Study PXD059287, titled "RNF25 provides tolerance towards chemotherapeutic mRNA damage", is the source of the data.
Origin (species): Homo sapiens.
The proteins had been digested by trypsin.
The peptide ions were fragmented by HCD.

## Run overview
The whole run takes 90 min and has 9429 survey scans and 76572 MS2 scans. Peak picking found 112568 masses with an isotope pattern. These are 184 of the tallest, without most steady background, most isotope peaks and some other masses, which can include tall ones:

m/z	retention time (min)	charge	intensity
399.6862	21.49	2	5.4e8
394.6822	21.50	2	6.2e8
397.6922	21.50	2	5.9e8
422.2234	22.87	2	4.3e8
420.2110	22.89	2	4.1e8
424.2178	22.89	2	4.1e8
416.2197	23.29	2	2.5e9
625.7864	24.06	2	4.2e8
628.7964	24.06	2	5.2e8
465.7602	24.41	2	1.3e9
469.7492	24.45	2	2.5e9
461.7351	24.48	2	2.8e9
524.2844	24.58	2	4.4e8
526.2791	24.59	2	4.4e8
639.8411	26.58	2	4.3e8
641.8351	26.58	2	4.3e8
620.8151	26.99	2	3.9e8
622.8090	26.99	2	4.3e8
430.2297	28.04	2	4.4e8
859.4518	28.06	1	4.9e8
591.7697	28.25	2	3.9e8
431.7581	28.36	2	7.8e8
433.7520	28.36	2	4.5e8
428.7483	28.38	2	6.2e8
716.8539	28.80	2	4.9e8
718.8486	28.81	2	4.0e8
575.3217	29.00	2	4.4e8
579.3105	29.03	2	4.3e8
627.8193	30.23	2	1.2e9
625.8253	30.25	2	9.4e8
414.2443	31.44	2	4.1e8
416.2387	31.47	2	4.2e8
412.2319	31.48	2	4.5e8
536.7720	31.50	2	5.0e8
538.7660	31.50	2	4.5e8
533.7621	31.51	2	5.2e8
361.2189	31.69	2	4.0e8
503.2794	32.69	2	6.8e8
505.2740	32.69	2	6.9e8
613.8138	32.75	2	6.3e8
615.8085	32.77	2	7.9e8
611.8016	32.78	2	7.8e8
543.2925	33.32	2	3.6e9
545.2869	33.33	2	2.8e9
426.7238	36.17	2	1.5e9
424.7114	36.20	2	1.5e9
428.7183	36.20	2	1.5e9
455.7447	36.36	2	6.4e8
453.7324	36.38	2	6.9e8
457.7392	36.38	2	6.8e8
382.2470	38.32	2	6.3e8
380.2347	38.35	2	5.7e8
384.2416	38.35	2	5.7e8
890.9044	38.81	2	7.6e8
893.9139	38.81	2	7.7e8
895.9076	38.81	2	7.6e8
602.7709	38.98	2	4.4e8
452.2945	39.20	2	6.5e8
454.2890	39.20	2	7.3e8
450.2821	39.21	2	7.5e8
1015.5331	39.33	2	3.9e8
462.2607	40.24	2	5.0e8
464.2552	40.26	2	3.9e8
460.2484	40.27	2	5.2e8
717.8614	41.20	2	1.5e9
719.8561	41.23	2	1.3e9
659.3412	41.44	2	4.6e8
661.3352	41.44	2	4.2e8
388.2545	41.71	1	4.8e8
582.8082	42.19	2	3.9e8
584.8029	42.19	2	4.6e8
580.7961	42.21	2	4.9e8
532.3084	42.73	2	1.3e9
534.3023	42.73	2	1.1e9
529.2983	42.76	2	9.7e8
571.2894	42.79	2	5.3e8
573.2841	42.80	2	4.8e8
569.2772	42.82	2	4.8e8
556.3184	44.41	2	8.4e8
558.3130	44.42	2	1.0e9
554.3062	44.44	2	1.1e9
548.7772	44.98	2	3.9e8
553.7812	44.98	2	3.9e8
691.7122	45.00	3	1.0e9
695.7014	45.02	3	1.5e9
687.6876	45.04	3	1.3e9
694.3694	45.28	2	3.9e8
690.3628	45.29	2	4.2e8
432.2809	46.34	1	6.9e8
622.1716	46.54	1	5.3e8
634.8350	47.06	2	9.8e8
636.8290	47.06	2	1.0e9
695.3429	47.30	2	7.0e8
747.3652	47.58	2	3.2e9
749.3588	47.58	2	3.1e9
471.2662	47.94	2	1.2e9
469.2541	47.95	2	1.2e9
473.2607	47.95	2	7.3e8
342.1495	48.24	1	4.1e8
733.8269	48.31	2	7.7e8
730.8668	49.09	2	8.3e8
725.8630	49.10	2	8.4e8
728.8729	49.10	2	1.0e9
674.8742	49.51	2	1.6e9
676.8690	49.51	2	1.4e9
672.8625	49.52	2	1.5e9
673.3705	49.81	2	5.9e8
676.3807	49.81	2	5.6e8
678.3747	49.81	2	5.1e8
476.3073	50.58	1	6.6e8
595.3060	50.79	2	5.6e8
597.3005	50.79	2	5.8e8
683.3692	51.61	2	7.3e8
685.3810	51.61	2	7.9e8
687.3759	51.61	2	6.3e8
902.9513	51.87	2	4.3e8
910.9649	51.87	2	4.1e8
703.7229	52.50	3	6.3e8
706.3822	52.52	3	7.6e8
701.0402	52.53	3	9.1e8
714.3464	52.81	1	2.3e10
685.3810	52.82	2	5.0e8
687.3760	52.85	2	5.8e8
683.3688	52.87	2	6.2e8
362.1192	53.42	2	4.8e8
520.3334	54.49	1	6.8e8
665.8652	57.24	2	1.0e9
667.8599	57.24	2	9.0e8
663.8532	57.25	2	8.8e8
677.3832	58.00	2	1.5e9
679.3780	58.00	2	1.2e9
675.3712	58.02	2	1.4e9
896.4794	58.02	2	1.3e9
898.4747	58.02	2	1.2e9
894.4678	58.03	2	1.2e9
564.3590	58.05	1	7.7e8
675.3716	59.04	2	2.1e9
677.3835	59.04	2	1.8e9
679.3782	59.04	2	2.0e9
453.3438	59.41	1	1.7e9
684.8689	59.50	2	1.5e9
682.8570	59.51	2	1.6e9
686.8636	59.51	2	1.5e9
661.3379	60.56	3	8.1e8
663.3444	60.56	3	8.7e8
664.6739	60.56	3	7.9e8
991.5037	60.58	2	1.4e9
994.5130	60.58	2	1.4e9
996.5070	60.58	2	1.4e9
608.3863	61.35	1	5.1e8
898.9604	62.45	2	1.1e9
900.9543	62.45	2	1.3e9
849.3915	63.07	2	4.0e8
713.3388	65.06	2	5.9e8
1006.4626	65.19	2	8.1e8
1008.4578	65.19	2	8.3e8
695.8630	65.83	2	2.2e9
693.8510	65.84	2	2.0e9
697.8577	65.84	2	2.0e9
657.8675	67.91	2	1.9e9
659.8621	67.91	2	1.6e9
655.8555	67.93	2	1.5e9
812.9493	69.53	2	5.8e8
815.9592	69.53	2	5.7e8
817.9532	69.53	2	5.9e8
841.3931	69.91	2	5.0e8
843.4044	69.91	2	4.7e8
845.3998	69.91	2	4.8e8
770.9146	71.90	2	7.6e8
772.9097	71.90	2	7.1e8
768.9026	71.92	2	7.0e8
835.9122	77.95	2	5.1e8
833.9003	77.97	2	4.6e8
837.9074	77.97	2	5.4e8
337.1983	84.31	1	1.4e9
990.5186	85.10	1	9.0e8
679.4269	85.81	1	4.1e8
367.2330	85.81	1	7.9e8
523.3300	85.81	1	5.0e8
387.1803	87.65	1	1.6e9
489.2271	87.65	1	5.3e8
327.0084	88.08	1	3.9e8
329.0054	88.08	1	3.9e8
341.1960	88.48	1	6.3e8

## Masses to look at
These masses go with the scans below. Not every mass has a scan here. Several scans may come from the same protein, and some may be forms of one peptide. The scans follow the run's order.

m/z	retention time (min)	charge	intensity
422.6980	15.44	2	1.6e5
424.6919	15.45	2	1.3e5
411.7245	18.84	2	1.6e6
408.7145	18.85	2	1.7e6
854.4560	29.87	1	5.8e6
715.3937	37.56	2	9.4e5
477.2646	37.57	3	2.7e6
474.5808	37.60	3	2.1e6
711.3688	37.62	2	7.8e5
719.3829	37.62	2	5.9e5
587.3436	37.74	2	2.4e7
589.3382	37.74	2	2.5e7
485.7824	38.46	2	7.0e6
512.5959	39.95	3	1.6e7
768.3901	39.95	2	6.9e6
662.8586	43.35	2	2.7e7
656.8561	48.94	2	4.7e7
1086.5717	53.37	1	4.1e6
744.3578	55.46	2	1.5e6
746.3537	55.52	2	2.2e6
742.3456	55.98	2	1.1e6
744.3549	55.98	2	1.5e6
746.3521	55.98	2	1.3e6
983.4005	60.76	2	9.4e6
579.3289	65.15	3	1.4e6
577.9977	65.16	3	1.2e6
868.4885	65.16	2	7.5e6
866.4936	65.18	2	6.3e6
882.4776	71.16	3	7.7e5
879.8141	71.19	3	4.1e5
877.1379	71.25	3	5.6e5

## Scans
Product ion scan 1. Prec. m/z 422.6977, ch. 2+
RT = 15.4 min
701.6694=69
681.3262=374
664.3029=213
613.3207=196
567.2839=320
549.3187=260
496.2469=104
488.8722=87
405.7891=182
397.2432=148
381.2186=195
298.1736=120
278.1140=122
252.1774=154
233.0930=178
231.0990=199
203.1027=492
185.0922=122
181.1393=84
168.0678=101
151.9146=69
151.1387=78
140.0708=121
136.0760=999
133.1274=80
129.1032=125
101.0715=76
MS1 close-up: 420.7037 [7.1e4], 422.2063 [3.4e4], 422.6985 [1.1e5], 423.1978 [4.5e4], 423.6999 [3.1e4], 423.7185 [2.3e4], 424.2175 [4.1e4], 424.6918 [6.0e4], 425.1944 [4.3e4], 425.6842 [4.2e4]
Explained peaks:
- 181.1393: y(1) +R(+6)
- 252.1774: y(2) +A
- 381.2186: y(3) +E
- 496.2469: y(4) +D
- 567.2839: y(5) +A
- 681.3262: y(6) +N
- 278.1140: b(2) +YN
- 664.3029: y(6)-NH3
- 136.0760: imm(Y)
Proposed peptides:
- YNADEAR(+6)	0.99

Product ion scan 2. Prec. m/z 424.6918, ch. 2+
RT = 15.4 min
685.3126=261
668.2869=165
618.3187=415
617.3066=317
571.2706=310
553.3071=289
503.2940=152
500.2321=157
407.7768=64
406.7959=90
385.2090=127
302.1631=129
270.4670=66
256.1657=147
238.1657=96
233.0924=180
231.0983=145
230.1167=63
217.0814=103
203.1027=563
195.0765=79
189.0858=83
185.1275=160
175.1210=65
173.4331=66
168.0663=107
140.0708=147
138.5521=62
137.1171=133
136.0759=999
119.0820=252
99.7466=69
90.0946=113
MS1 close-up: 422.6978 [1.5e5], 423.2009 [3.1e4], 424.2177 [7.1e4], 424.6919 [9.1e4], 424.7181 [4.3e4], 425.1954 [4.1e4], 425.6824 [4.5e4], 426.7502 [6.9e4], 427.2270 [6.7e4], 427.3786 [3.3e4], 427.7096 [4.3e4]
Compared with scan 1, the neutral mass is about 3.99 Da heavier. Moved by the same mass: that scan's y(1) to 185.1275, y(2) to 256.1657, y(3) to 385.2090, y(4) to 500.2321, y(5) to 571.2706.
Explained peaks:
- 185.1275: y(1) +R(+10)
- 256.1657: y(2) +A
- 385.2090: y(3) +E
- 500.2321: y(4) +D
- 571.2706: y(5) +A
- 685.3126: y(6) +N
- 668.2869: y(6)-NH3
- 136.0759: imm(Y)
Proposed peptides:
- YNADEAR(+10)	0.99

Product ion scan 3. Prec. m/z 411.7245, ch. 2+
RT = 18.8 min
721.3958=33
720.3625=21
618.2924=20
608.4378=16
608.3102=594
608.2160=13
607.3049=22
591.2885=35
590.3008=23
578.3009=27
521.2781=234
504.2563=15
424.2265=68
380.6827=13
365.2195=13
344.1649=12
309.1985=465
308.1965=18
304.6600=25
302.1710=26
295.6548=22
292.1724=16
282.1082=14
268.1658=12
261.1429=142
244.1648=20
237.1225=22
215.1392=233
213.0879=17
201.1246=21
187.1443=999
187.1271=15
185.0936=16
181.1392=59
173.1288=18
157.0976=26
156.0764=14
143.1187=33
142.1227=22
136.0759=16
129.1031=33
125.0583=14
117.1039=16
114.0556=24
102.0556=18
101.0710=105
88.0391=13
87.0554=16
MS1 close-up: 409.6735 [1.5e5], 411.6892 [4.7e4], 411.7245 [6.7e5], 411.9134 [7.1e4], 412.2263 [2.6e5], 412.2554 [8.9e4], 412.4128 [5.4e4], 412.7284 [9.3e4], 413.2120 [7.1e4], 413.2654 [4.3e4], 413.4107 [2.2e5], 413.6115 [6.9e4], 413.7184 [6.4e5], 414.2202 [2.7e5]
Explained peaks:
- 181.1392: y(1) +R(+6)
- 309.1985: y(2) +Q
- 424.2265: y(3) +D
- 521.2781: y(4) +P
- 261.1429: y(4)^2
- 608.3102: y(5) +S
- 304.6600: y(5)^2
- 721.3958: y(6) +L
- 215.1392: b(2) +TL
- 302.1710: b(3) +S
- 292.1724: y(2)-NH3
- 504.2563: y(4)-NH3
- 590.3008: y(5)-H2O
- 591.2885: y(5)-NH3
- 295.6548: y(5)-H2O^2
- 187.1443: a(2)
- 157.0976: int(SP-CO)
- 173.1288: int(LS-CO)
- 185.0936: int(SP)
- 201.1246: int(LS)
- 213.0879: int(PD)
- 88.0391: imm(D)
- 101.0710: imm(Q)
Proposed peptides:
- TLSPDQR(+6)	0.99

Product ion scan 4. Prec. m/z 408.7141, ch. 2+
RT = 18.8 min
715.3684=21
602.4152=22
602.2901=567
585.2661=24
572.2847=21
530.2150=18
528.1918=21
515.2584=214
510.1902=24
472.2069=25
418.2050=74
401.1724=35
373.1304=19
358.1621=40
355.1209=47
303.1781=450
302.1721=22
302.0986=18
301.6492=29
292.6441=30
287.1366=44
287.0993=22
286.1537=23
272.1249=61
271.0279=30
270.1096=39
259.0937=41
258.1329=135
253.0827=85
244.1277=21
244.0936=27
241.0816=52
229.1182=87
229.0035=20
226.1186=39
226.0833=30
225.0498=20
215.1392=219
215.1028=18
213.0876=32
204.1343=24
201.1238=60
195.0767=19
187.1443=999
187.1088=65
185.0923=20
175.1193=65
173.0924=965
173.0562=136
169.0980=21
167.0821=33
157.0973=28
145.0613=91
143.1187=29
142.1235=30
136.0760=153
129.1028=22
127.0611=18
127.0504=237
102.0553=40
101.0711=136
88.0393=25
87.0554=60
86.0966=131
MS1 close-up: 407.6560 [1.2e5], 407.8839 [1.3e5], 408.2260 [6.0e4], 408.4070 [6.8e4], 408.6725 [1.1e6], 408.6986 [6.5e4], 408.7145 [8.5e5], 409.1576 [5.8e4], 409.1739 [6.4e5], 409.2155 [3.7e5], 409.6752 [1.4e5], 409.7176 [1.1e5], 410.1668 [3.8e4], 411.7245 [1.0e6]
Compared with scan 3, this peptide measures about 6.02 Da lighter. The peaks in common include scan 3's b(2) and b(3). Moved by the same mass, divided by the ion's charge: scan 3's y(1) to 175.1193, y(2) to 303.1781, y(3) to 418.2050, y(4) to 515.2584, y(4)^2 to 258.1329.
Explained peaks:
- 175.1193: y(1) +R
- 303.1781: y(2) +Q
- 418.2050: y(3) +D
- 515.2584: y(4) +P
- 258.1329: y(4)^2
- 602.2901: y(5) +S
- 301.6492: y(5)^2
- 715.3684: y(6) +L
- 215.1392: b(2) +TL
- 302.1721: b(3) +S
- 286.1537: y(2)-NH3
- 585.2661: y(5)-NH3
- 292.6441: y(5)-H2O^2
- 187.1443: a(2)
- 157.0973: int(SP-CO)
- 167.0821: int(SP-H2O)
- 185.0923: int(SP)
- 201.1238: int(LS)
- 213.0876: int(PD)
- 244.0936: int(DQ)
- 86.0966: imm(L/I)
- 88.0393: imm(D)
- 101.0711: imm(Q)
Proposed peptides:
- TLSPDQR	0.99

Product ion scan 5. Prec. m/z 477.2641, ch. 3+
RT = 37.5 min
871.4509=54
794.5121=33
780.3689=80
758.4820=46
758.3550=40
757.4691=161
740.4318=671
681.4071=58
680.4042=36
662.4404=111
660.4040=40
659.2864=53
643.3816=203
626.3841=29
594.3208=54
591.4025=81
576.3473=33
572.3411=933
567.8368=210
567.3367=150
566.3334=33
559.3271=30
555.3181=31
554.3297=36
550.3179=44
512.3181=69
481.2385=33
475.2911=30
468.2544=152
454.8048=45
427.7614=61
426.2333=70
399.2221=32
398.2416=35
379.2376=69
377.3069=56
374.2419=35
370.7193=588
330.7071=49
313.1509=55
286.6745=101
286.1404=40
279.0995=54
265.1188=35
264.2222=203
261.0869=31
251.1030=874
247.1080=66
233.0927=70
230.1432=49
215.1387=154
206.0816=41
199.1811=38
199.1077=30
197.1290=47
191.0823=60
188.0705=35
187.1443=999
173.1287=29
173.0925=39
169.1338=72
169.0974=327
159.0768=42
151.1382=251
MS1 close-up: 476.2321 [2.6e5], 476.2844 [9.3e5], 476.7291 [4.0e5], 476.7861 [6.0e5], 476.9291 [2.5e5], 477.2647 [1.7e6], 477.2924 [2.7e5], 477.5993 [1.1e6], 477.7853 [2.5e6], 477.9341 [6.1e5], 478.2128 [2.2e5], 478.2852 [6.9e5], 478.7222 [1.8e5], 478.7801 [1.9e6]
Explained peaks:
- 151.1382: y(1) +K(+4)
- 264.2222: y(2) +L
- 377.3069: y(3) +I
- 591.4025: y(5) +DV
- 662.4404: y(6) +A
- 454.8048: y(8)^2 +NK(+4)
- 512.3181: y(9)^2 +D
- 576.3473: y(10)^2 +Q
- 279.0995: b(2) +DY
- 567.8368: y(10)-NH3^2
- 261.0869: b(2)-H2O
- 251.1030: a(2)
- 286.1404: int(ADV)
- 399.2221: int(ADVI)
Proposed peptides:
- DYQDNK(+4)ADVILK(+4)	0.99

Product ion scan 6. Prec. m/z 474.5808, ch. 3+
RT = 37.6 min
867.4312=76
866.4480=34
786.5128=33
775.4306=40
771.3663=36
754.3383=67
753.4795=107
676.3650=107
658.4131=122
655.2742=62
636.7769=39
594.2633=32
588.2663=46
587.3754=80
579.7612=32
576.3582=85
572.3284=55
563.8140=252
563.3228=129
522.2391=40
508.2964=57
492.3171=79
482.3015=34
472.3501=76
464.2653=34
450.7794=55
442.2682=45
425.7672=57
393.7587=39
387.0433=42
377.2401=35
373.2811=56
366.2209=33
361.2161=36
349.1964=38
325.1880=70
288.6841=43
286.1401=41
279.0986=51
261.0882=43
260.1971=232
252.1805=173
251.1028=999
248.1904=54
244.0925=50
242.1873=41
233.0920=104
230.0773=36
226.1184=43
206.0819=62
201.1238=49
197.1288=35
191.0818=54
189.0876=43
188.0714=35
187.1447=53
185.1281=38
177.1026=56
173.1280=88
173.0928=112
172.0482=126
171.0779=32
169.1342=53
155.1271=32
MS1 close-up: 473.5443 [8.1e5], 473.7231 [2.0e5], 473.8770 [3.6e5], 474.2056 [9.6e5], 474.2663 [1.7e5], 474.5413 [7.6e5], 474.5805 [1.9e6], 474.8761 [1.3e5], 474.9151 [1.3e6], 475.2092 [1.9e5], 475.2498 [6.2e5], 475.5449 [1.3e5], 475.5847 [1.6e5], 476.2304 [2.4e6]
Compared with scan 5, the neutral mass is about 8.05 Da lighter. The peaks in common include scan 5's b(2). Shifted by that mass, divided by the ion's charge: that scan's y(8)^2 to 450.7794, y(9)^2 to 508.2964, y(10)^2 to 572.3284.
Explained peaks:
- 260.1971: y(2) +LK
- 373.2811: y(3) +I
- 187.1447: y(3)^2
- 472.3501: y(4) +V
- 587.3754: y(5) +D
- 658.4131: y(6) +A
- 786.5128: y(7) +K
- 393.7587: y(7)^2
- 450.7794: y(8)^2 +N
- 508.2964: y(9)^2 +D
- 572.3284: y(10)^2 +Q
- 279.0986: b(2) +DY
- 242.1873: y(2)-H2O
- 442.2682: y(8)-NH3^2
- 563.3228: y(10)-H2O^2
- 563.8140: y(10)-NH3^2
- 261.0882: b(2)-H2O
- 251.1028: a(2)
- 230.0773: int(DN)
- 244.0925: int(QD)
- 286.1401: int(ADV)
Proposed peptides:
- DYQDNKADVILK	0.99

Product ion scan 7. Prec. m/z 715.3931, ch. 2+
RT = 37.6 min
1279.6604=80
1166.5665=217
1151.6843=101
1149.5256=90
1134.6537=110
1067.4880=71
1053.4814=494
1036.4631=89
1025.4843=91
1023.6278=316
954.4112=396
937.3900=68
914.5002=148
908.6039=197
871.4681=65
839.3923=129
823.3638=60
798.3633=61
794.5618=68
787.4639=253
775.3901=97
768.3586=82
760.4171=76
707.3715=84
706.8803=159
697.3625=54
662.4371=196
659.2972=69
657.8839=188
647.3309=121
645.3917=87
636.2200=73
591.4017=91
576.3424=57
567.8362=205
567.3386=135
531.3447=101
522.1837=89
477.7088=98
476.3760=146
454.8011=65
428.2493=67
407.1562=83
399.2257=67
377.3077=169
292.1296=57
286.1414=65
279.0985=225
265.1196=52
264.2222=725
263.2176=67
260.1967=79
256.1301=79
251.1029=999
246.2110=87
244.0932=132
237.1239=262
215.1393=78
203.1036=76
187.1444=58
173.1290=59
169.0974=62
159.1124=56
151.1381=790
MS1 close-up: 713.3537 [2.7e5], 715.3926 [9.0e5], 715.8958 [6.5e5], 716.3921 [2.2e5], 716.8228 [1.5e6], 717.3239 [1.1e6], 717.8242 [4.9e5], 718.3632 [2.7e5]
The same neutral mass as scan 5, at another charge and at about the same time. Shared peaks include that scan's b(2), y(1), y(2), y(3), y(5), y(6), y(8)^2 and y(10)^2.
Explained peaks:
- 151.1381: y(1) +K(+4)
- 264.2222: y(2) +L
- 377.3077: y(3) +I
- 476.3760: y(4) +V
- 591.4017: y(5) +D
- 662.4371: y(6) +A
- 794.5618: y(7) +K(+4)
- 908.6039: y(8) +N
- 454.8011: y(8)^2
- 1023.6278: y(9) +D
- 1151.6843: y(10) +Q
- 576.3424: y(10)^2
- 657.8839: y(11)^2 +Y
- 279.0985: b(2) +DY
- 407.1562: b(3) +Q
- 522.1837: b(4) +D
- 636.2200: b(5) +N
- 768.3586: b(6) +K(+4)
- 839.3923: b(7) +A
- 954.4112: b(8) +D
- 477.7088: b(8)^2
- 1053.4814: b(9) +V
- 1166.5665: b(10) +I
- 1279.6604: b(11) +L
- 246.2110: y(2)-H2O
- 1134.6537: y(10)-NH3
- 567.3386: y(10)-H2O^2
- 567.8362: y(10)-NH3^2
- 937.3900: b(8)-NH3
- 1036.4631: b(9)-NH3
- 1149.5256: b(10)-NH3
- 251.1029: a(2)
- 1025.4843: a(9)
- 706.8803: prec-NH3^2
- 244.0932: int(QD)
- 286.1414: int(ADV)
- 292.1296: int(YQ)
- 399.2257: int(ADVI)
Proposed peptides:
- DYQDNK(+4)ADVILK(+4)	0.99

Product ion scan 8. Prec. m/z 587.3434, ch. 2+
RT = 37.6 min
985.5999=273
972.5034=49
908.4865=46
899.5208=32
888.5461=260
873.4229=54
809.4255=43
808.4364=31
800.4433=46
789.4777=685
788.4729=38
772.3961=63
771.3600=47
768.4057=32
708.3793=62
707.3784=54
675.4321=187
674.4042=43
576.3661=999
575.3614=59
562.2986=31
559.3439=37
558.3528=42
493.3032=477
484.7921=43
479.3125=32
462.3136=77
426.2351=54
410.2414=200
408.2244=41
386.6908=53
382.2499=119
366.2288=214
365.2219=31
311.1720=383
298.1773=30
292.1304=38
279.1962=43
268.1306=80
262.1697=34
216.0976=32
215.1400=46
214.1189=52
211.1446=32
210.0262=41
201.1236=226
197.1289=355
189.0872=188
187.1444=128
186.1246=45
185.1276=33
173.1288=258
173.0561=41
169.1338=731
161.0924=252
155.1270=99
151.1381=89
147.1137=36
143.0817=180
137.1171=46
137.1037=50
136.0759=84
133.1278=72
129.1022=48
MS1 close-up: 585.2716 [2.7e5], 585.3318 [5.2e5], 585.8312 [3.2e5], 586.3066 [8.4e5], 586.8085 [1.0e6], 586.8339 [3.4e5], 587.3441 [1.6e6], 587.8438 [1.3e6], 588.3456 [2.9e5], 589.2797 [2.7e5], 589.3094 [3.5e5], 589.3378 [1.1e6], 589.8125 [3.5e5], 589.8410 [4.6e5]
Explained peaks:
- 151.1381: y(1) +K(+4)
- 279.1962: y(2) +Q
- 366.2288: y(3) +S
- 479.3125: y(4) +I
- 576.3661: y(5) +P
- 675.4321: y(6) +V
- 789.4777: y(7) +N
- 888.5461: y(8) +V
- 985.5999: y(9) +P
- 493.3032: y(9)^2
- 189.0872: b(2) +ST
- 133.1278: y(1)-H2O
- 262.1697: y(2)-NH3
- 558.3528: y(5)-H2O
- 559.3439: y(5)-NH3
- 484.7921: y(9)-NH3^2
- 268.1306: b(3)-H2O
- 161.0924: a(2)
- 169.1338: int(PV-CO)
- 173.1288: int(IS-CO)
- 186.1246: int(VN-CO)
- 197.1289: int(PV)
- 201.1236: int(IS)
- 211.1446: int(PI)
- 214.1189: int(VN)
- 216.0976: int(SQ)
- 298.1773: int(TPV)
- 311.1720: int(PVN)
- 410.2414: int(PVNV)
- 426.2351: int(PISQ)
Proposed peptides:
- STPVNVPISQK(+4)	0.99

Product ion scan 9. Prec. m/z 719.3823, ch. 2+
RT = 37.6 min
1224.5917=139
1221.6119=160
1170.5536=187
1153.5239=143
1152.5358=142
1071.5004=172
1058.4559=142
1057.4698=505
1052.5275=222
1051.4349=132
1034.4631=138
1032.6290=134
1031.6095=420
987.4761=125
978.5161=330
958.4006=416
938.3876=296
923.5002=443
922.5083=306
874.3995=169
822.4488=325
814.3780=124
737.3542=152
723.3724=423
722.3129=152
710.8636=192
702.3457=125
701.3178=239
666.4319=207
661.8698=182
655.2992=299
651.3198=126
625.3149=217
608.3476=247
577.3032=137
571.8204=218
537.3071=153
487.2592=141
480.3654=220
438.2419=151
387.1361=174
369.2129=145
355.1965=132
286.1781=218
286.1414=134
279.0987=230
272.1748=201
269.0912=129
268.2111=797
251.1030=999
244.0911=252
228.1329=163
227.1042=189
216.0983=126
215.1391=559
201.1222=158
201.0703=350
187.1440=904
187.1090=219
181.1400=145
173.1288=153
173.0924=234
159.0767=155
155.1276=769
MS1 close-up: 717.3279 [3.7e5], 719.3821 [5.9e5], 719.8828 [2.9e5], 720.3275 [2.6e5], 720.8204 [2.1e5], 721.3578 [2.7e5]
Compared with scan 7, the neutral mass is about 7.98 Da heavier. The peaks in common include that scan's b(2). Moved by the same mass, divided by the ion's charge: scan 7's y(9) to 1031.6095, y(11)^2 to 661.8698.
Explained peaks:
- 155.1276: y(1) +K(+8)
- 268.2111: y(2) +L
- 480.3654: y(4) +VI
- 666.4319: y(6) +AD
- 1031.6095: y(9) +DNK(+8)
- 661.8698: y(11)^2 +YQ
- 279.0987: b(2) +DY
- 958.4006: b(8)
- 1057.4698: b(9) +V
- 1170.5536: b(10) +I
- 571.8204: y(10)-NH3^2
- 1152.5358: b(10)-H2O
- 1153.5239: b(10)-NH3
- 251.1030: a(2)
- 710.8636: prec-NH3^2
- 286.1414: int(ADV)
Proposed peptides:
- DYQDNK(+8)ADVILK(+8)	0.99

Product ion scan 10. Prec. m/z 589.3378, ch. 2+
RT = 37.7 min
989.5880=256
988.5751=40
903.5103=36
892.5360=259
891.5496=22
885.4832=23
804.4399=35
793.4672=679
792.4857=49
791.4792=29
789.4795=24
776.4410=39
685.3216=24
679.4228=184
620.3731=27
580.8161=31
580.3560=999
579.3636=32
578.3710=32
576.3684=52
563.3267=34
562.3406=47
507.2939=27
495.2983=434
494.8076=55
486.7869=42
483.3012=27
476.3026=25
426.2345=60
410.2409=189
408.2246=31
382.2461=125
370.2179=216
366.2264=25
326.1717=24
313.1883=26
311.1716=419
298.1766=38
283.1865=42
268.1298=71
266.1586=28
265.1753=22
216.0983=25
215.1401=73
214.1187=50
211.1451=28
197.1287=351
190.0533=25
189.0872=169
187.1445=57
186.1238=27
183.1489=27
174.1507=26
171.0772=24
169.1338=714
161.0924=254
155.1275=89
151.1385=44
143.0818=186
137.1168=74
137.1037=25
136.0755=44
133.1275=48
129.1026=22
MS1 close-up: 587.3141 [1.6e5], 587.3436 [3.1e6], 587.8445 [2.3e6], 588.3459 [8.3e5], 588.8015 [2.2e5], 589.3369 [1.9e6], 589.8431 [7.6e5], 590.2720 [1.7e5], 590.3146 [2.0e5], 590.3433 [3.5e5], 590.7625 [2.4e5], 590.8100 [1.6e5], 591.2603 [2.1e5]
Relative to scan 8, the neutral mass is about 3.99 Da heavier. Recurring here: that scan's b(2). Moved by the same mass: that scan's y(1) to 155.1275, y(2) to 283.1865, y(3) to 370.2179, y(4) to 483.3012, y(5) to 580.3560.
Explained peaks:
- 155.1275: y(1) +K(+8)
- 283.1865: y(2) +Q
- 370.2179: y(3) +S
- 483.3012: y(4) +I
- 580.3560: y(5) +P
- 679.4228: y(6) +V
- 793.4672: y(7) +N
- 892.5360: y(8) +V
- 989.5880: y(9) +P
- 495.2983: y(9)^2
- 189.0872: b(2) +ST
- 137.1168: y(1)-H2O
- 265.1753: y(2)-H2O
- 266.1586: y(2)-NH3
- 562.3406: y(5)-H2O
- 563.3267: y(5)-NH3
- 776.4410: y(7)-NH3
- 486.7869: y(9)-NH3^2
- 171.0772: b(2)-H2O
- 268.1298: b(3)-H2O
- 161.0924: a(2)
- 169.1338: int(PV-CO)
- 183.1489: int(PI-CO)
- 186.1238: int(VN-CO)
- 197.1287: int(PV)
- 211.1451: int(PI)
- 214.1187: int(VN)
- 216.0983: int(SQ)
- 298.1766: int(TPV)
- 311.1716: int(PVN)
- 313.1883: int(VNV)
- 410.2409: int(PVNV)
- 426.2345: int(PISQ)
- 507.2939: int(PVNVP)
- 620.3731: int(PVNVPI)
Proposed peptides:
- STPVNVPISQK(+8)	0.99

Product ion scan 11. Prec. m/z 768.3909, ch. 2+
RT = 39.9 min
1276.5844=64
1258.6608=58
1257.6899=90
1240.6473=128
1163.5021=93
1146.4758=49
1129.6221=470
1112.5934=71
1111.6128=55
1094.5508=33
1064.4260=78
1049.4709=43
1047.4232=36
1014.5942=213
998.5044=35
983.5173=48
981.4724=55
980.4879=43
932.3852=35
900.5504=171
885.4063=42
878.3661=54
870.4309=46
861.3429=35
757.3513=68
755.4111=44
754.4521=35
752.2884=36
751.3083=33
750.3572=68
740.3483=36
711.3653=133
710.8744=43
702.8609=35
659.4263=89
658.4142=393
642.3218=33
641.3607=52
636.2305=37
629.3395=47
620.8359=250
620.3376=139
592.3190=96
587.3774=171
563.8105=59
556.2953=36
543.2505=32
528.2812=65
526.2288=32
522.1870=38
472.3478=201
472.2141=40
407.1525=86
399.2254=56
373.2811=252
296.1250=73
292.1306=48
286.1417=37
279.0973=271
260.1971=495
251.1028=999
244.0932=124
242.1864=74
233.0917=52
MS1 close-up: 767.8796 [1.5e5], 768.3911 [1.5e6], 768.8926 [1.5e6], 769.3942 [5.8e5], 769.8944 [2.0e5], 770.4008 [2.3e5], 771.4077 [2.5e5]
Against scan 6, the neutral mass is about 114.05 Da heavier. Recurring here: scan 6's b(2), y(2), y(3), y(4), y(5) and y(6). Moved by the same mass, divided by the ion's charge: scan 6's y(7) to 900.5504, y(10)^2 to 629.3395.
Explained peaks:
- 260.1971: y(2) +LK
- 373.2811: y(3) +I
- 472.3478: y(4) +V
- 587.3774: y(5) +D
- 658.4142: y(6) +A
- 900.5504: y(7) +K(gg)
- 1014.5942: y(8) +N
- 1129.6221: y(9) +D
- 1257.6899: y(10) +Q
- 629.3395: y(10)^2
- 710.8744: y(11)^2 +Y
- 279.0973: b(2) +DY
- 407.1525: b(3) +Q
- 522.1870: b(4) +D
- 636.2305: b(5) +N
- 878.3661: b(6) +K(gg)
- 1064.4260: b(8) +AD
- 1163.5021: b(9) +V
- 1276.5844: b(10) +I
- 242.1864: y(2)-H2O
- 1111.6128: y(9)-H2O
- 1112.5934: y(9)-NH3
- 1240.6473: y(10)-NH3
- 620.3376: y(10)-H2O^2
- 620.8359: y(10)-NH3^2
- 861.3429: b(6)-NH3
- 932.3852: b(7)-NH3
- 1146.4758: b(9)-NH3
- 251.1028: a(2)
- 244.0932: int(QD)
- 286.1417: int(ADV)
- 292.1306: int(YQ)
- 399.2254: int(ADVI)
- 472.2141: int(DNK(gg))
- 528.2812: int(K(gg)ADV)
- 543.2505: int(DNK(gg)A)
Proposed peptides:
- DYQDNK(gg)ADVILK	0.99

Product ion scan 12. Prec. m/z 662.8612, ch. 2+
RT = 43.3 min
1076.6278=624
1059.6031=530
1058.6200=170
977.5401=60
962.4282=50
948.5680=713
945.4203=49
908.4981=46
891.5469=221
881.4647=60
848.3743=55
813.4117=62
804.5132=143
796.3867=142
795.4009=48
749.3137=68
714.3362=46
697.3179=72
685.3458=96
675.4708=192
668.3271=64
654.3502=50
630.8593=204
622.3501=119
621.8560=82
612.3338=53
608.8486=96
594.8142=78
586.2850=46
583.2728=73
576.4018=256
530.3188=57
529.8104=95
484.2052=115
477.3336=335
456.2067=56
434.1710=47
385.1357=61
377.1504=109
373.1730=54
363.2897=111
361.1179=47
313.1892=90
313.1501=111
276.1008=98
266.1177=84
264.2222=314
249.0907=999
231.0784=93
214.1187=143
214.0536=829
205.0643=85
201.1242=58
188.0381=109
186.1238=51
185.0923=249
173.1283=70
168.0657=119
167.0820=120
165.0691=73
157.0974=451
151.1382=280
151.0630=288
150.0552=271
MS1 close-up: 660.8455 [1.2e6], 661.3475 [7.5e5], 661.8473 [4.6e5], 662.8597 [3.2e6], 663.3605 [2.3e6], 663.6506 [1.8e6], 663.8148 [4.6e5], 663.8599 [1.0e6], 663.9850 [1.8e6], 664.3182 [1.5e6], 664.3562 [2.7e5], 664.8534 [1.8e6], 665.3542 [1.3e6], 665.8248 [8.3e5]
Explained peaks:
- 151.1382: y(1) +K(+4)
- 264.2222: y(2) +L
- 363.2897: y(3) +V
- 477.3336: y(4) +N
- 576.4018: y(5) +V
- 675.4708: y(6) +V
- 804.5132: y(7) +E
- 891.5469: y(8) +S
- 948.5680: y(9) +G
- 1076.6278: y(10) +Q
- 612.3338: y(11)^2 +M(ox)
- 249.0907: b(2) +TM(ox)
- 377.1504: b(3) +Q
- 434.1710: b(4) +G
- 749.3137: b(7) +SEV
- 962.4282: b(9) +VN
- 1058.6200: y(10)-H2O
- 1059.6031: y(10)-NH3
- 529.8104: y(10)-H2O^2
- 185.0923: b(2)-CH4SO
- 231.0784: b(2)-H2O
- 313.1501: b(3)-CH4SO
- 630.8593: prec-CH4SO^2
- 654.3502: prec-NH3^2
- 186.1238: int(VN-CO)
- 214.1187: int(VN)
- 276.1008: int(M(ox)Q)
- 313.1892: int(VVN)
- 373.1730: int(GSEV)
Proposed peptides:
- TM(ox)QGSEVVNVLK(+4)	0.99

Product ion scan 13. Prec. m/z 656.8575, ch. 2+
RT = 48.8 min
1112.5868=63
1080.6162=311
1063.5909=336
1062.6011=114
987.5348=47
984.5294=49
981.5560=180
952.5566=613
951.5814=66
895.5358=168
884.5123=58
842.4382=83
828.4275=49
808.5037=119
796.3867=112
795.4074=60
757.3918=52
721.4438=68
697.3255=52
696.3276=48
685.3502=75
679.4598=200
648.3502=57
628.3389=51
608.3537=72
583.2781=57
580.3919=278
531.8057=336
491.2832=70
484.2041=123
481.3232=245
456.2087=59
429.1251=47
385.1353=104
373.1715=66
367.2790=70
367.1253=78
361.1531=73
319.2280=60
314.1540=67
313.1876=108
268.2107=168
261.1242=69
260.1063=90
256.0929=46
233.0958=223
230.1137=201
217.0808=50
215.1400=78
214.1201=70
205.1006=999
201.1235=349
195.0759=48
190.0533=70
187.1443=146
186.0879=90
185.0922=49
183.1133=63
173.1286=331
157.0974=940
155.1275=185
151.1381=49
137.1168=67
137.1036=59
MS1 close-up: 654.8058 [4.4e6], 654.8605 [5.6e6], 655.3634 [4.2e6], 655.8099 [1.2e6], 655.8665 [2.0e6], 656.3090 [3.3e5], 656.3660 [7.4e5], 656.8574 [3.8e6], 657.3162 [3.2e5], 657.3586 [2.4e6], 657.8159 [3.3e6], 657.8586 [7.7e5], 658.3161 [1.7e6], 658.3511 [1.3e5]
Explained peaks:
- 155.1275: y(1) +K(+8)
- 268.2107: y(2) +L
- 367.2790: y(3) +V
- 481.3232: y(4) +N
- 580.3919: y(5) +V
- 679.4598: y(6) +V
- 808.5037: y(7) +E
- 895.5358: y(8) +S
- 952.5566: y(9) +G
- 1080.6162: y(10) +Q
- 233.0958: b(2) +TM
- 361.1531: b(3) +Q
- 137.1168: y(1)-H2O
- 1062.6011: y(10)-H2O
- 1063.5909: y(10)-NH3
- 531.8057: y(10)-H2O^2
- 205.1006: a(2)
- 186.0879: int(QG)
- 214.1201: int(VN)
- 217.0808: int(SE)
- 260.1063: int(MQ)
- 313.1876: int(VVN)
- 373.1715: int(GSEV)
Proposed peptides:
- TMQGSEVVNVLK(+8)	0.99

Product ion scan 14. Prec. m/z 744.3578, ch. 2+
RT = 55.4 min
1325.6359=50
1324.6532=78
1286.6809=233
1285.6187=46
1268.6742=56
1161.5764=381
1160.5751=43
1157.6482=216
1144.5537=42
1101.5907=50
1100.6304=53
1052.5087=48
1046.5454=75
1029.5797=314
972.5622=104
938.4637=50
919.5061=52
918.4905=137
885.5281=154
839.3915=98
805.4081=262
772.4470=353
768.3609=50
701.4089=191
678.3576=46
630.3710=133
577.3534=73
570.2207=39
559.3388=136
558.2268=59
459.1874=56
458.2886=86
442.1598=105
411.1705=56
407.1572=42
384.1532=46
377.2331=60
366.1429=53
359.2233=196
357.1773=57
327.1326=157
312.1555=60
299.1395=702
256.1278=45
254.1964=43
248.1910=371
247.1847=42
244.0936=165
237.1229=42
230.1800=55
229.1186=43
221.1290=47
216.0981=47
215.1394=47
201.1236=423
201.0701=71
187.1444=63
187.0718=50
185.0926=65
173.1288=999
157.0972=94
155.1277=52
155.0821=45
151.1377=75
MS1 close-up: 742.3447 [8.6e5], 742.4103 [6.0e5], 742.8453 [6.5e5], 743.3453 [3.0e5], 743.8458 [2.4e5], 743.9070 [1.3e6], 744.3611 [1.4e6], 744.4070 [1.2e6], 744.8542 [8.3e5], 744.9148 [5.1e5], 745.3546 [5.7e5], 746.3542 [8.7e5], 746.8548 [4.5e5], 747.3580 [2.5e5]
Explained peaks:
- 151.1377: y(1) +K[+4.0251]
- 248.1910: y(2) +P
- 377.2331: y(3) +E
- 577.3534: y(5) +SI
- 805.4081: y(6) +C[+125.0477]
- 918.4905: y(7) +I
- 1046.5454: y(8) +Q
- 1161.5764: y(9) +D
- 1324.6532: y(10) +Y
- 327.1326: b(2) +YY
- 442.1598: b(3) +D
- 570.2207: b(4) +Q
- 230.1800: y(2)-H2O
- 359.2233: y(3)-H2O
- 559.3388: y(5)-H2O
- 1144.5537: y(9)-NH3
- 299.1395: a(2)
- 357.1773: int(DQI)
- 407.1572: int(YDQ)
- 558.2268: int(C[+125.0477]SIE)
Proposed peptides:
- YYDQIC[+125.0477]SIEPK[+4.0251]	0.90

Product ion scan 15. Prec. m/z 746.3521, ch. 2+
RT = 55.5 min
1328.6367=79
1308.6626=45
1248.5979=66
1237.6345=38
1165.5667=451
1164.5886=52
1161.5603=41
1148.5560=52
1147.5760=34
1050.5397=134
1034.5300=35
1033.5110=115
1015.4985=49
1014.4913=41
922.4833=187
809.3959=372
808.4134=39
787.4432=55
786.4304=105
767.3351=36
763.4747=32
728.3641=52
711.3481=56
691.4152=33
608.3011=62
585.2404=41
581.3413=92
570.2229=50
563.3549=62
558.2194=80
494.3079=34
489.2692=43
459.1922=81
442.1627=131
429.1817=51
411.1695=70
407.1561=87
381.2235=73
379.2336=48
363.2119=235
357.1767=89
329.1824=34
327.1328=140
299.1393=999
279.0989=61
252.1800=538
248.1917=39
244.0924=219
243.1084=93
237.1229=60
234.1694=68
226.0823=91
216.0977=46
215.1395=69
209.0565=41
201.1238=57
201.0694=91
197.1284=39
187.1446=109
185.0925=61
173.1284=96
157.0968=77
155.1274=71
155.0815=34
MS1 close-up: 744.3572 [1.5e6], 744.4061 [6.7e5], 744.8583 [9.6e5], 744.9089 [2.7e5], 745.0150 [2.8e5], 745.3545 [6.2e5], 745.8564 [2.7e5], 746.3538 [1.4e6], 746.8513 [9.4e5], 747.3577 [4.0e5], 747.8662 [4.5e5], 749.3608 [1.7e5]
Against scan 14, this peptide measures about 3.99 Da heavier. Shared peaks include scan 14's b(2), b(3) and b(4). Moved by the same mass: scan 14's y(1) to 155.1274, y(2) to 252.1800, y(3) to 381.2235, y(5) to 581.3413, y(6) to 809.3959.
Explained peaks:
- 155.1274: y(1) +K[+8.0142]
- 252.1800: y(2) +P
- 381.2235: y(3) +E
- 494.3079: y(4) +I
- 581.3413: y(5) +S
- 809.3959: y(6) +C[+125.0477]
- 922.4833: y(7) +I
- 1050.5397: y(8) +Q
- 1165.5667: y(9) +D
- 1328.6367: y(10) +Y
- 327.1328: b(2) +YY
- 442.1627: b(3) +D
- 570.2229: b(4) +Q
- 234.1694: y(2)-H2O
- 363.2119: y(3)-H2O
- 1033.5110: y(8)-NH3
- 299.1393: a(2)
- 173.1284: int(SI-CO)
- 201.1238: int(SI)
- 216.0977: int(DQ-CO)
- 244.0924: int(DQ)
- 279.0989: int(YD)
- 357.1767: int(DQI)
- 407.1561: int(YDQ)
- 411.1695: int(IC[+125.0477]S-H2O)
- 429.1817: int(IC[+125.0477]S)
Proposed peptides:
- YYDQIC[+125.0477]SIEPK[+8.0142]	0.90

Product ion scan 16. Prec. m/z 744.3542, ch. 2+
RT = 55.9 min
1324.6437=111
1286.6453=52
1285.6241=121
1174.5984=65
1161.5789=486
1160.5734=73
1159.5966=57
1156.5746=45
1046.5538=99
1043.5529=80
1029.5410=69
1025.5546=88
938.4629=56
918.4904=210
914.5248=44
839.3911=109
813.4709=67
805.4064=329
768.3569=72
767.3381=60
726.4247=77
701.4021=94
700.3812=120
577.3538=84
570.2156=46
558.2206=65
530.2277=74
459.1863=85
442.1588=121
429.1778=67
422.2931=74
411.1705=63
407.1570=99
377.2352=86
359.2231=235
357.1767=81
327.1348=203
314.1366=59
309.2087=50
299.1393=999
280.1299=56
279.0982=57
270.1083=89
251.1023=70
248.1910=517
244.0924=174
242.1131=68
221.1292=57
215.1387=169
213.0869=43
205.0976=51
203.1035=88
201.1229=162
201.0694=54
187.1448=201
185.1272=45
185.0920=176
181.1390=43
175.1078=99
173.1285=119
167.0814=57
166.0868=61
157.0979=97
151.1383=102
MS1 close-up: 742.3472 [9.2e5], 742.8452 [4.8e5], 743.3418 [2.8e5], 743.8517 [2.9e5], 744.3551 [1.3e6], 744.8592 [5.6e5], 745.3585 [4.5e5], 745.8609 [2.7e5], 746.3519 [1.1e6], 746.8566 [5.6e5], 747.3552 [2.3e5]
The same precursor as scan 14. Recurring here: scan 14's y(2), y(3), y(5), y(6), y(7), y(8), y(9) and y(10).
Explained peaks:
- 151.1383: y(1) +K[+4.0251]
- 248.1910: y(2) +P
- 377.2352: y(3) +E
- 577.3538: y(5) +SI
- 805.4064: y(6) +C[+125.0477]
- 918.4904: y(7) +I
- 1046.5538: y(8) +Q
- 1161.5789: y(9) +D
- 1324.6437: y(10) +Y
- 327.1348: b(2) +YY
- 442.1588: b(3) +D
- 570.2156: b(4) +Q
- 359.2231: y(3)-H2O
- 299.1393: a(2)
- 173.1285: int(SI-CO)
- 201.1229: int(SI)
- 244.0924: int(DQ)
- 251.1023: int(YD-CO)
- 279.0982: int(YD)
- 357.1767: int(DQI)
- 407.1570: int(YDQ)
- 411.1705: int(IC[+125.0477]S-H2O)
- 429.1778: int(IC[+125.0477]S)
- 558.2206: int(C[+125.0477]SIE)
Proposed peptides:
- YYDQIC[+125.0477]SIEPK[+4.0251]	0.90

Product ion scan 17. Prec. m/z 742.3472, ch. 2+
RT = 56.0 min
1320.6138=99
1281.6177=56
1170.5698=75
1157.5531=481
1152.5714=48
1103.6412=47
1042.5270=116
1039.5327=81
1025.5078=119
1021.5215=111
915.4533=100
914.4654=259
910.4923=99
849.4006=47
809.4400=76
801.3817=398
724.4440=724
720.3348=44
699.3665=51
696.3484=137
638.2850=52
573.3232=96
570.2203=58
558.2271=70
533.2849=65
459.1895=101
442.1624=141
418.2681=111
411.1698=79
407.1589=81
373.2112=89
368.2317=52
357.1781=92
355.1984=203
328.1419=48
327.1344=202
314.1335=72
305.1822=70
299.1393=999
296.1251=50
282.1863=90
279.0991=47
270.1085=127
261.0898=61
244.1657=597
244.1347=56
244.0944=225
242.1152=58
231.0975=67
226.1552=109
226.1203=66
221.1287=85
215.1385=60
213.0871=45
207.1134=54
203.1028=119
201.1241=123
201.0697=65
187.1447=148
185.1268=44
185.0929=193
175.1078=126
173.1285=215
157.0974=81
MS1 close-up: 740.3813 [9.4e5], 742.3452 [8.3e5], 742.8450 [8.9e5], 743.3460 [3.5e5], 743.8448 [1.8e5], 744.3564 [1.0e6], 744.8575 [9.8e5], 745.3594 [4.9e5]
Relative to scan 16, the neutral mass is about 4.01 Da lighter. Recurring here: that scan's b(2), b(3) and b(4). Shifted by that mass: scan 16's y(3) to 373.2112, y(6) to 801.3817, y(7) to 914.4654, y(8) to 1042.5270, y(9) to 1157.5531.
Explained peaks:
- 244.1657: y(2) +PK
- 373.2112: y(3) +E
- 573.3232: y(5) +SI
- 801.3817: y(6) +C[+125.0477]
- 914.4654: y(7) +I
- 1042.5270: y(8) +Q
- 1157.5531: y(9) +D
- 1320.6138: y(10) +Y
- 327.1344: b(2) +YY
- 442.1624: b(3) +D
- 570.2203: b(4) +Q
- 226.1552: y(2)-H2O
- 355.1984: y(3)-H2O
- 1025.5078: y(8)-NH3
- 299.1393: a(2)
- 173.1285: int(SI-CO)
- 201.1241: int(SI)
- 244.0944: int(DQ)
- 279.0991: int(YD)
- 357.1781: int(DQI)
- 407.1589: int(YDQ)
- 558.2271: int(C[+125.0477]SIE)
Proposed peptides:
- YYDQIC[+125.0477]SIEPK	0.90

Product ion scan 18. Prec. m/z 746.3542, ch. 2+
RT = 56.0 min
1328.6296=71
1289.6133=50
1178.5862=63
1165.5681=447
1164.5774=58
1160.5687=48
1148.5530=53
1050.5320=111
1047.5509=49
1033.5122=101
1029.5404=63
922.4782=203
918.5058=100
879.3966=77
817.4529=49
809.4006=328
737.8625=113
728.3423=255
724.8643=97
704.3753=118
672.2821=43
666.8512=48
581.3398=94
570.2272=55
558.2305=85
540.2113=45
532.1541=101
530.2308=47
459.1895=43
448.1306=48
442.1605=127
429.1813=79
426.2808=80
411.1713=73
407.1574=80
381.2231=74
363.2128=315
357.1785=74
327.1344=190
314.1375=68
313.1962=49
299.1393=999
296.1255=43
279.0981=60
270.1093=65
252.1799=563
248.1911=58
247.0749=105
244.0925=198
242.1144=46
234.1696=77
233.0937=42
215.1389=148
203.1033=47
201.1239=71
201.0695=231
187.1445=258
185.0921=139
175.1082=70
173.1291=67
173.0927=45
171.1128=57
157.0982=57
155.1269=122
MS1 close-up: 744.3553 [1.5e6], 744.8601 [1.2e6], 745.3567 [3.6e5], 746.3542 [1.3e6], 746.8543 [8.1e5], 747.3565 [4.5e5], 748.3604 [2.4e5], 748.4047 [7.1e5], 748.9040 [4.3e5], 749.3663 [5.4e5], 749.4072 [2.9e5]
Same precursor as scan 15. The peaks in common include scan 15's y(2), y(3), y(5), y(6), y(7), y(8), y(9) and y(10).
Explained peaks:
- 155.1269: y(1) +K[+8.0142]
- 252.1799: y(2) +P
- 381.2231: y(3) +E
- 581.3398: y(5) +SI
- 809.4006: y(6) +C[+125.0477]
- 922.4782: y(7) +I
- 1050.5320: y(8) +Q
- 1165.5681: y(9) +D
- 1328.6296: y(10) +Y
- 327.1344: b(2) +YY
- 442.1605: b(3) +D
- 570.2272: b(4) +Q
- 234.1696: y(2)-H2O
- 363.2128: y(3)-H2O
- 1033.5122: y(8)-NH3
- 1148.5530: y(9)-NH3
- 299.1393: a(2)
- 173.1291: int(SI-CO)
- 201.1239: int(SI)
- 244.0925: int(DQ)
- 279.0981: int(YD)
- 357.1785: int(DQI)
- 407.1574: int(YDQ)
- 411.1713: int(IC[+125.0477]S-H2O)
- 429.1813: int(IC[+125.0477]S)
Proposed peptides:
- YYDQIC[+125.0477]SIEPK[+8.0142]	0.90

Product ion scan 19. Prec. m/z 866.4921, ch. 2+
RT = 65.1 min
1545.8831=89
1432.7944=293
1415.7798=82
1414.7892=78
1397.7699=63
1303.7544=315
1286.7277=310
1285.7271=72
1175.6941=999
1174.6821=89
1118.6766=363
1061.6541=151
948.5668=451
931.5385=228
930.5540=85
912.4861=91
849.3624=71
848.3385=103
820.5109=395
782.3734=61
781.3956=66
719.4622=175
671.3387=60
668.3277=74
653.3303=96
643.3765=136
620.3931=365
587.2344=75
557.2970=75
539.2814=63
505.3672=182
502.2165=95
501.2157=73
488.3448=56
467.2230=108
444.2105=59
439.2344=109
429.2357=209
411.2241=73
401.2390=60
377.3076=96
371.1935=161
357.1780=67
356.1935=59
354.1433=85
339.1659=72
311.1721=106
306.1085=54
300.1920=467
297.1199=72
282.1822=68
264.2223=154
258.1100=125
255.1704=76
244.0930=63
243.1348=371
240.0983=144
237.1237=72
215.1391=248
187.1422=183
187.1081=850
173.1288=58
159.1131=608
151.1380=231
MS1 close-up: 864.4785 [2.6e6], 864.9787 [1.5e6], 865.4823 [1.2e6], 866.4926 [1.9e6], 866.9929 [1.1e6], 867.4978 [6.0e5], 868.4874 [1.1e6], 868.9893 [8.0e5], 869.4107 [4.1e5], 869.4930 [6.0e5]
Explained peaks:
- 151.1380: y(1) +K(+4)
- 264.2223: y(2) +I
- 377.3076: y(3) +L
- 505.3672: y(4) +Q
- 620.3931: y(5) +D
- 719.4622: y(6) +V
- 820.5109: y(7) +T
- 948.5668: y(8) +Q
- 1061.6541: y(9) +I
- 1118.6766: y(10) +G
- 1175.6941: y(11) +G
- 1303.7544: y(12) +Q
- 1432.7944: y(13) +E
- 1545.8831: y(14) +I
- 187.1081: b(2) +SV
- 300.1920: b(3) +I
- 429.2357: b(4) +E
- 557.2970: b(5) +Q
- 671.3387: b(7) +GG
- 912.4861: b(9) +IQ
- 488.3448: y(4)-NH3
- 930.5540: y(8)-H2O
- 931.5385: y(8)-NH3
- 1286.7277: y(12)-NH3
- 643.3765: y(12)-H2O^2
- 1414.7892: y(13)-H2O
- 1415.7798: y(13)-NH3
- 282.1822: b(3)-H2O
- 411.2241: b(4)-H2O
- 539.2814: b(5)-H2O
- 653.3303: b(7)-H2O
- 159.1131: a(2)
- 401.2390: a(4)
- 215.1391: int(IE-CO)
- 240.0983: int(EQ-H2O)
- 243.1348: int(IE)
- 244.0930: int(DQ)
- 258.1100: int(EQ)
- 356.1935: int(QGGI)
- 357.1780: int(DQL)
- 371.1935: int(IEQ)
- 444.2105: int(QTVD)
Proposed peptides:
- SVIEQGGIQTVDQLIK(+4)	0.99

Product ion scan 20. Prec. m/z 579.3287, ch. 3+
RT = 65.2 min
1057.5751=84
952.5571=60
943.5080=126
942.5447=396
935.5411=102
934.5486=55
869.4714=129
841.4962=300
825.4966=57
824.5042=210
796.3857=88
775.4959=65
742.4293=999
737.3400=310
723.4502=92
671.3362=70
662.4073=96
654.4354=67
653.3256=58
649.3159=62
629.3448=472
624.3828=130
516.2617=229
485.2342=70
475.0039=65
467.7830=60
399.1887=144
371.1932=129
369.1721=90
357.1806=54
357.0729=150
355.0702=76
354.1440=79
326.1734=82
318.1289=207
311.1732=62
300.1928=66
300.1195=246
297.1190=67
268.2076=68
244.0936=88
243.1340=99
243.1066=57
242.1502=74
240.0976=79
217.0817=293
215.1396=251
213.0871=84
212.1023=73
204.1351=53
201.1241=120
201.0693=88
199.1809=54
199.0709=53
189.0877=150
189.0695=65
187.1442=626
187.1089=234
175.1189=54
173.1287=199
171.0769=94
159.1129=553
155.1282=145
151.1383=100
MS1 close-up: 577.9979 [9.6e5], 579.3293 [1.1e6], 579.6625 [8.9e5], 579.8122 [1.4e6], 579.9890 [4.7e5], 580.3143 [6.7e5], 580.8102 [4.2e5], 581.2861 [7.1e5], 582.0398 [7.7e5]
Against scan 19, the neutral mass is about 3.99 Da heavier. The peaks in common include scan 19's b(2), b(3) and b(7). Shifted by that mass: scan 19's y(1) to 155.1282, y(5) to 624.3828, y(6) to 723.4502, y(7) to 824.5042, y(8) to 952.5571.
Explained peaks:
- 155.1282: y(1) +K(+8)
- 268.2076: y(2) +I
- 624.3828: y(5) +DQL
- 723.4502: y(6) +V
- 824.5042: y(7) +T
- 952.5571: y(8) +Q
- 187.1089: b(2) +SV
- 300.1928: b(3) +I
- 671.3362: b(7)
- 934.5486: y(8)-H2O
- 935.5411: y(8)-NH3
- 467.7830: y(8)-H2O^2
- 653.3256: b(7)-H2O
- 159.1129: a(2)
Proposed peptides:
- SVIEQGGIQTVDQLIK(+8)	0.99

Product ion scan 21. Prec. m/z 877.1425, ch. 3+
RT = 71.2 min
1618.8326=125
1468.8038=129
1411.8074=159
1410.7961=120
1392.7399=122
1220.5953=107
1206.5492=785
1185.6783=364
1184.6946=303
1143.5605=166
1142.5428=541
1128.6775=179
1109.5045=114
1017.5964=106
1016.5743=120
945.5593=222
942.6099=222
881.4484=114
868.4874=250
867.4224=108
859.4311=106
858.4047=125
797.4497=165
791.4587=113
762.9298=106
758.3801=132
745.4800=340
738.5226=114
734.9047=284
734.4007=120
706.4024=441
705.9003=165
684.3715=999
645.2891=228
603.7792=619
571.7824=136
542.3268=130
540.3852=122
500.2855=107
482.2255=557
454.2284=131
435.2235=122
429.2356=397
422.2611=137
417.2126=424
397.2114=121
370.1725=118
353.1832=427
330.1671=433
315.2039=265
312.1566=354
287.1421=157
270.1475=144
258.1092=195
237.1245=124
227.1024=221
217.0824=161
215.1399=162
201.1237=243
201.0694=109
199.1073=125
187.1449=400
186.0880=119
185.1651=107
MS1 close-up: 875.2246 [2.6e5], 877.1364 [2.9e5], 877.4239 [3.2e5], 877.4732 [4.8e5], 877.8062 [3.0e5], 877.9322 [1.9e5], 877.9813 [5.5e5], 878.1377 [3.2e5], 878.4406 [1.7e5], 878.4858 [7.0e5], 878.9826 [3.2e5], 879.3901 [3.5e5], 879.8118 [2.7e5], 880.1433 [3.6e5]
Explained peaks:
- 315.2039: y(3) +PAK
- 500.2855: y(5) +AN
- 684.3715: y(7) +PS
- 797.4497: y(8) +I
- 868.4874: y(9) +A
- 1392.7399: y(14)
- 1618.8326: y(16) +PE
- 217.0824: b(2) +DT
- 330.1671: b(3) +I
- 429.2356: b(4) +V
- 542.3268: b(5) +L
- 881.4484: b(15)^2
- 201.1237: y(2)-NH3
- 312.1566: b(3)-H2O
- 370.1725: int(PSAN)
- 454.2284: int(PELN)
Proposed peptides:
- DTIVLLC[+125.0477]KPEPELNAAIPSANPAK	0.90

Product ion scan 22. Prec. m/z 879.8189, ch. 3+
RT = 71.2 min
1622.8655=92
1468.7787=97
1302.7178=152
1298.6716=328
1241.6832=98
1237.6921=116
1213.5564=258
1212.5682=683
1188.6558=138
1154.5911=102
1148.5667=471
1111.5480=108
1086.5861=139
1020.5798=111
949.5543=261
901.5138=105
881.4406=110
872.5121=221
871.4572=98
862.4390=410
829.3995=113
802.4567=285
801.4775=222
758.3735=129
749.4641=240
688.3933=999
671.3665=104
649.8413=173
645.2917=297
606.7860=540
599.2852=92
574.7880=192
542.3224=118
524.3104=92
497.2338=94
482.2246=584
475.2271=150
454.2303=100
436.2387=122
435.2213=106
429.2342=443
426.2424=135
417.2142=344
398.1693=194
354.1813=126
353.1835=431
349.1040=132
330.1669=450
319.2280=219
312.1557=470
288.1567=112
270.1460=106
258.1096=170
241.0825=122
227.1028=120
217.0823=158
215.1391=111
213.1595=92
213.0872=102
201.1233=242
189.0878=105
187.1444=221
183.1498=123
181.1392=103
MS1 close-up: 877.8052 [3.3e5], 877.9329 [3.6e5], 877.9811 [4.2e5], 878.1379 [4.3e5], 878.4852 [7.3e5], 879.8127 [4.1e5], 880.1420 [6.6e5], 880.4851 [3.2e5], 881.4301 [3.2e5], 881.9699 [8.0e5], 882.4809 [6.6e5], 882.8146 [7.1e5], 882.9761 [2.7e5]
Compared with scan 21, the neutral mass is about 8.03 Da heavier. Recurring here: scan 21's b(2), b(3), b(4) and b(5).
Explained peaks:
- 319.2280: y(3) +PAK[+4.0251]
- 688.3933: y(7)
- 801.4775: y(8) +I
- 872.5121: y(9) +A
- 1622.8655: y(16)
- 217.0823: b(2) +DT
- 330.1669: b(3) +I
- 429.2342: b(4) +V
- 542.3224: b(5) +L
- 1241.6832: b(10)
- 671.3665: y(7)-NH3
- 312.1557: b(3)-H2O
- 524.3104: b(5)-H2O
- 189.0878: a(2)
- 454.2303: int(PELN)
Proposed peptides:
- DTIVLLC[+125.0477]K[+4.0251]PEPELNAAIPSANPAK[+4.0251]	0.90

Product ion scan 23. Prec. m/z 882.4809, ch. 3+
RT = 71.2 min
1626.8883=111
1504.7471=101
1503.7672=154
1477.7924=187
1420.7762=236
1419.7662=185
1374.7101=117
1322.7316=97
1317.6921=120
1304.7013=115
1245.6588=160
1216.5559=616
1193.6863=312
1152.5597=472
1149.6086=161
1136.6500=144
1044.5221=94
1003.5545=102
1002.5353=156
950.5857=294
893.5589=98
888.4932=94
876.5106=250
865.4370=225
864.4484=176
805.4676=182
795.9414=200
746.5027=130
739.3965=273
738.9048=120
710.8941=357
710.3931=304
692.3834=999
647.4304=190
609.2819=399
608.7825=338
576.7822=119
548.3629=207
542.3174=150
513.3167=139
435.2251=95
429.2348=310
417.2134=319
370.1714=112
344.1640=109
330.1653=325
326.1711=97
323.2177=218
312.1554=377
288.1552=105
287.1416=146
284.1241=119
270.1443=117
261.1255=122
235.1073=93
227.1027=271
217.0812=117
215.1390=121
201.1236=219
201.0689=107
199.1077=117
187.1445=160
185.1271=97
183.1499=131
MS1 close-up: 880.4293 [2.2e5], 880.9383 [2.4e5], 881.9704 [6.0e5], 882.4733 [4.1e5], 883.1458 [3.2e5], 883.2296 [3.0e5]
Relative to scan 21, the neutral mass is about 16.02 Da heavier. Recurring here: scan 21's b(2), b(3), b(4) and b(5).
Explained peaks:
- 323.2177: y(3) +PAK[+8.0142]
- 692.3834: y(7)
- 805.4676: y(8) +I
- 876.5106: y(9) +A
- 1626.8883: y(16)
- 217.0812: b(2) +DT
- 330.1653: b(3) +I
- 429.2348: b(4) +V
- 542.3174: b(5) +L
- 1245.6588: b(10)
- 1149.6086: y(21)-H2O^2
- 312.1554: b(3)-H2O
- 865.4370: b(7)-H2O
- 1002.5353: b(8)-NH3
- 370.1714: int(PSAN)
Proposed peptides:
- DTIVLLC[+125.0477]K[+8.0142]PEPELNAAIPSANPAK[+8.0142]	0.90

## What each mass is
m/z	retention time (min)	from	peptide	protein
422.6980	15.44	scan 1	YNADEAR(+6)	EIF1AY (or a close relative)
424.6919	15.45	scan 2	YNADEAR(+10)	EIF1AY (or a close relative)
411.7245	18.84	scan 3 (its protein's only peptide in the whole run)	TLSPDQR(+6)	ING5 (rests on one peptide)
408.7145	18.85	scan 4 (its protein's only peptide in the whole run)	TLSPDQR	ING5 (rests on one peptide)
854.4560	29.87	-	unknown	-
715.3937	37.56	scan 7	DYQDNK(+4)ADVILK(+4)	EIF1AY (or a close relative)
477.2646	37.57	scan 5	DYQDNK(+4)ADVILK(+4)	EIF1AY (or a close relative)
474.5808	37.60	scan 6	DYQDNKADVILK	EIF1AY (or a close relative)
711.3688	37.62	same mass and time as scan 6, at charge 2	DYQDNKADVILK	EIF1AY (or a close relative)
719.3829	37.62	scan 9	DYQDNK(+8)ADVILK(+8)	EIF1AY (or a close relative)
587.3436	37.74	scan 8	STPVNVPISQK(+4)	PDCD6IP
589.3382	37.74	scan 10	STPVNVPISQK(+8)	PDCD6IP
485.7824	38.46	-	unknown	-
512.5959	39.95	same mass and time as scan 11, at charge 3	DYQDNK(gg)ADVILK	EIF1AY (or a close relative)
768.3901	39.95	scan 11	DYQDNK(gg)ADVILK	EIF1AY (or a close relative)
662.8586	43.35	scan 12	TM(ox)QGSEVVNVLK(+4)	PDCD6IP
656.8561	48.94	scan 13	TMQGSEVVNVLK(+8)	PDCD6IP
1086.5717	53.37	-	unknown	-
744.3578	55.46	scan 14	YYDQIC[+125.0477]SIEPK[+4.0251]	PDCD6IP
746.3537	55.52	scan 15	YYDQIC[+125.0477]SIEPK[+8.0142]	PDCD6IP
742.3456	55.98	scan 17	YYDQIC[+125.0477]SIEPK	PDCD6IP
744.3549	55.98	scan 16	YYDQIC[+125.0477]SIEPK[+4.0251]	PDCD6IP
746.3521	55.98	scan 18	YYDQIC[+125.0477]SIEPK[+8.0142]	PDCD6IP
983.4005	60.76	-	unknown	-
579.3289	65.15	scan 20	SVIEQGGIQTVDQLIK(+8)	PDCD6IP
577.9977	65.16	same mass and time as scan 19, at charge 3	SVIEQGGIQTVDQLIK(+4)	PDCD6IP
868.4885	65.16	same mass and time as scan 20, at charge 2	SVIEQGGIQTVDQLIK(+8)	PDCD6IP
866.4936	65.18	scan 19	SVIEQGGIQTVDQLIK(+4)	PDCD6IP
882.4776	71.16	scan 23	DTIVLLC[+125.0477]K[+8.0142]PEPELNAAIPSANPAK[+8.0142]	PDCD6IP
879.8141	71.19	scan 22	DTIVLLC[+125.0477]K[+4.0251]PEPELNAAIPSANPAK[+4.0251]	PDCD6IP
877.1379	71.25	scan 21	DTIVLLC[+125.0477]KPEPELNAAIPSANPAK	PDCD6IP

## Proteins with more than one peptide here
- Scans 1, 2, 5, 6, 7, 9 and 11: 2 peptides of Eukaryotic translation initiation factor 1A, Y-chromosomal (EIF1AY, O14602). These scans cover residues 83-101 of its 144 residues. Each could also come from a close relative.
- Scans 8, 10, 12, 13, 14, 15, 16, 17, 18, 19, 20, 21, 22 and 23: 5 peptides of Programmed cell death 6-interacting protein (PDCD6IP, Q8WUM4). These scans cover residues 71-81, 340-350, 423-438 and 518-553 of its 868 residues.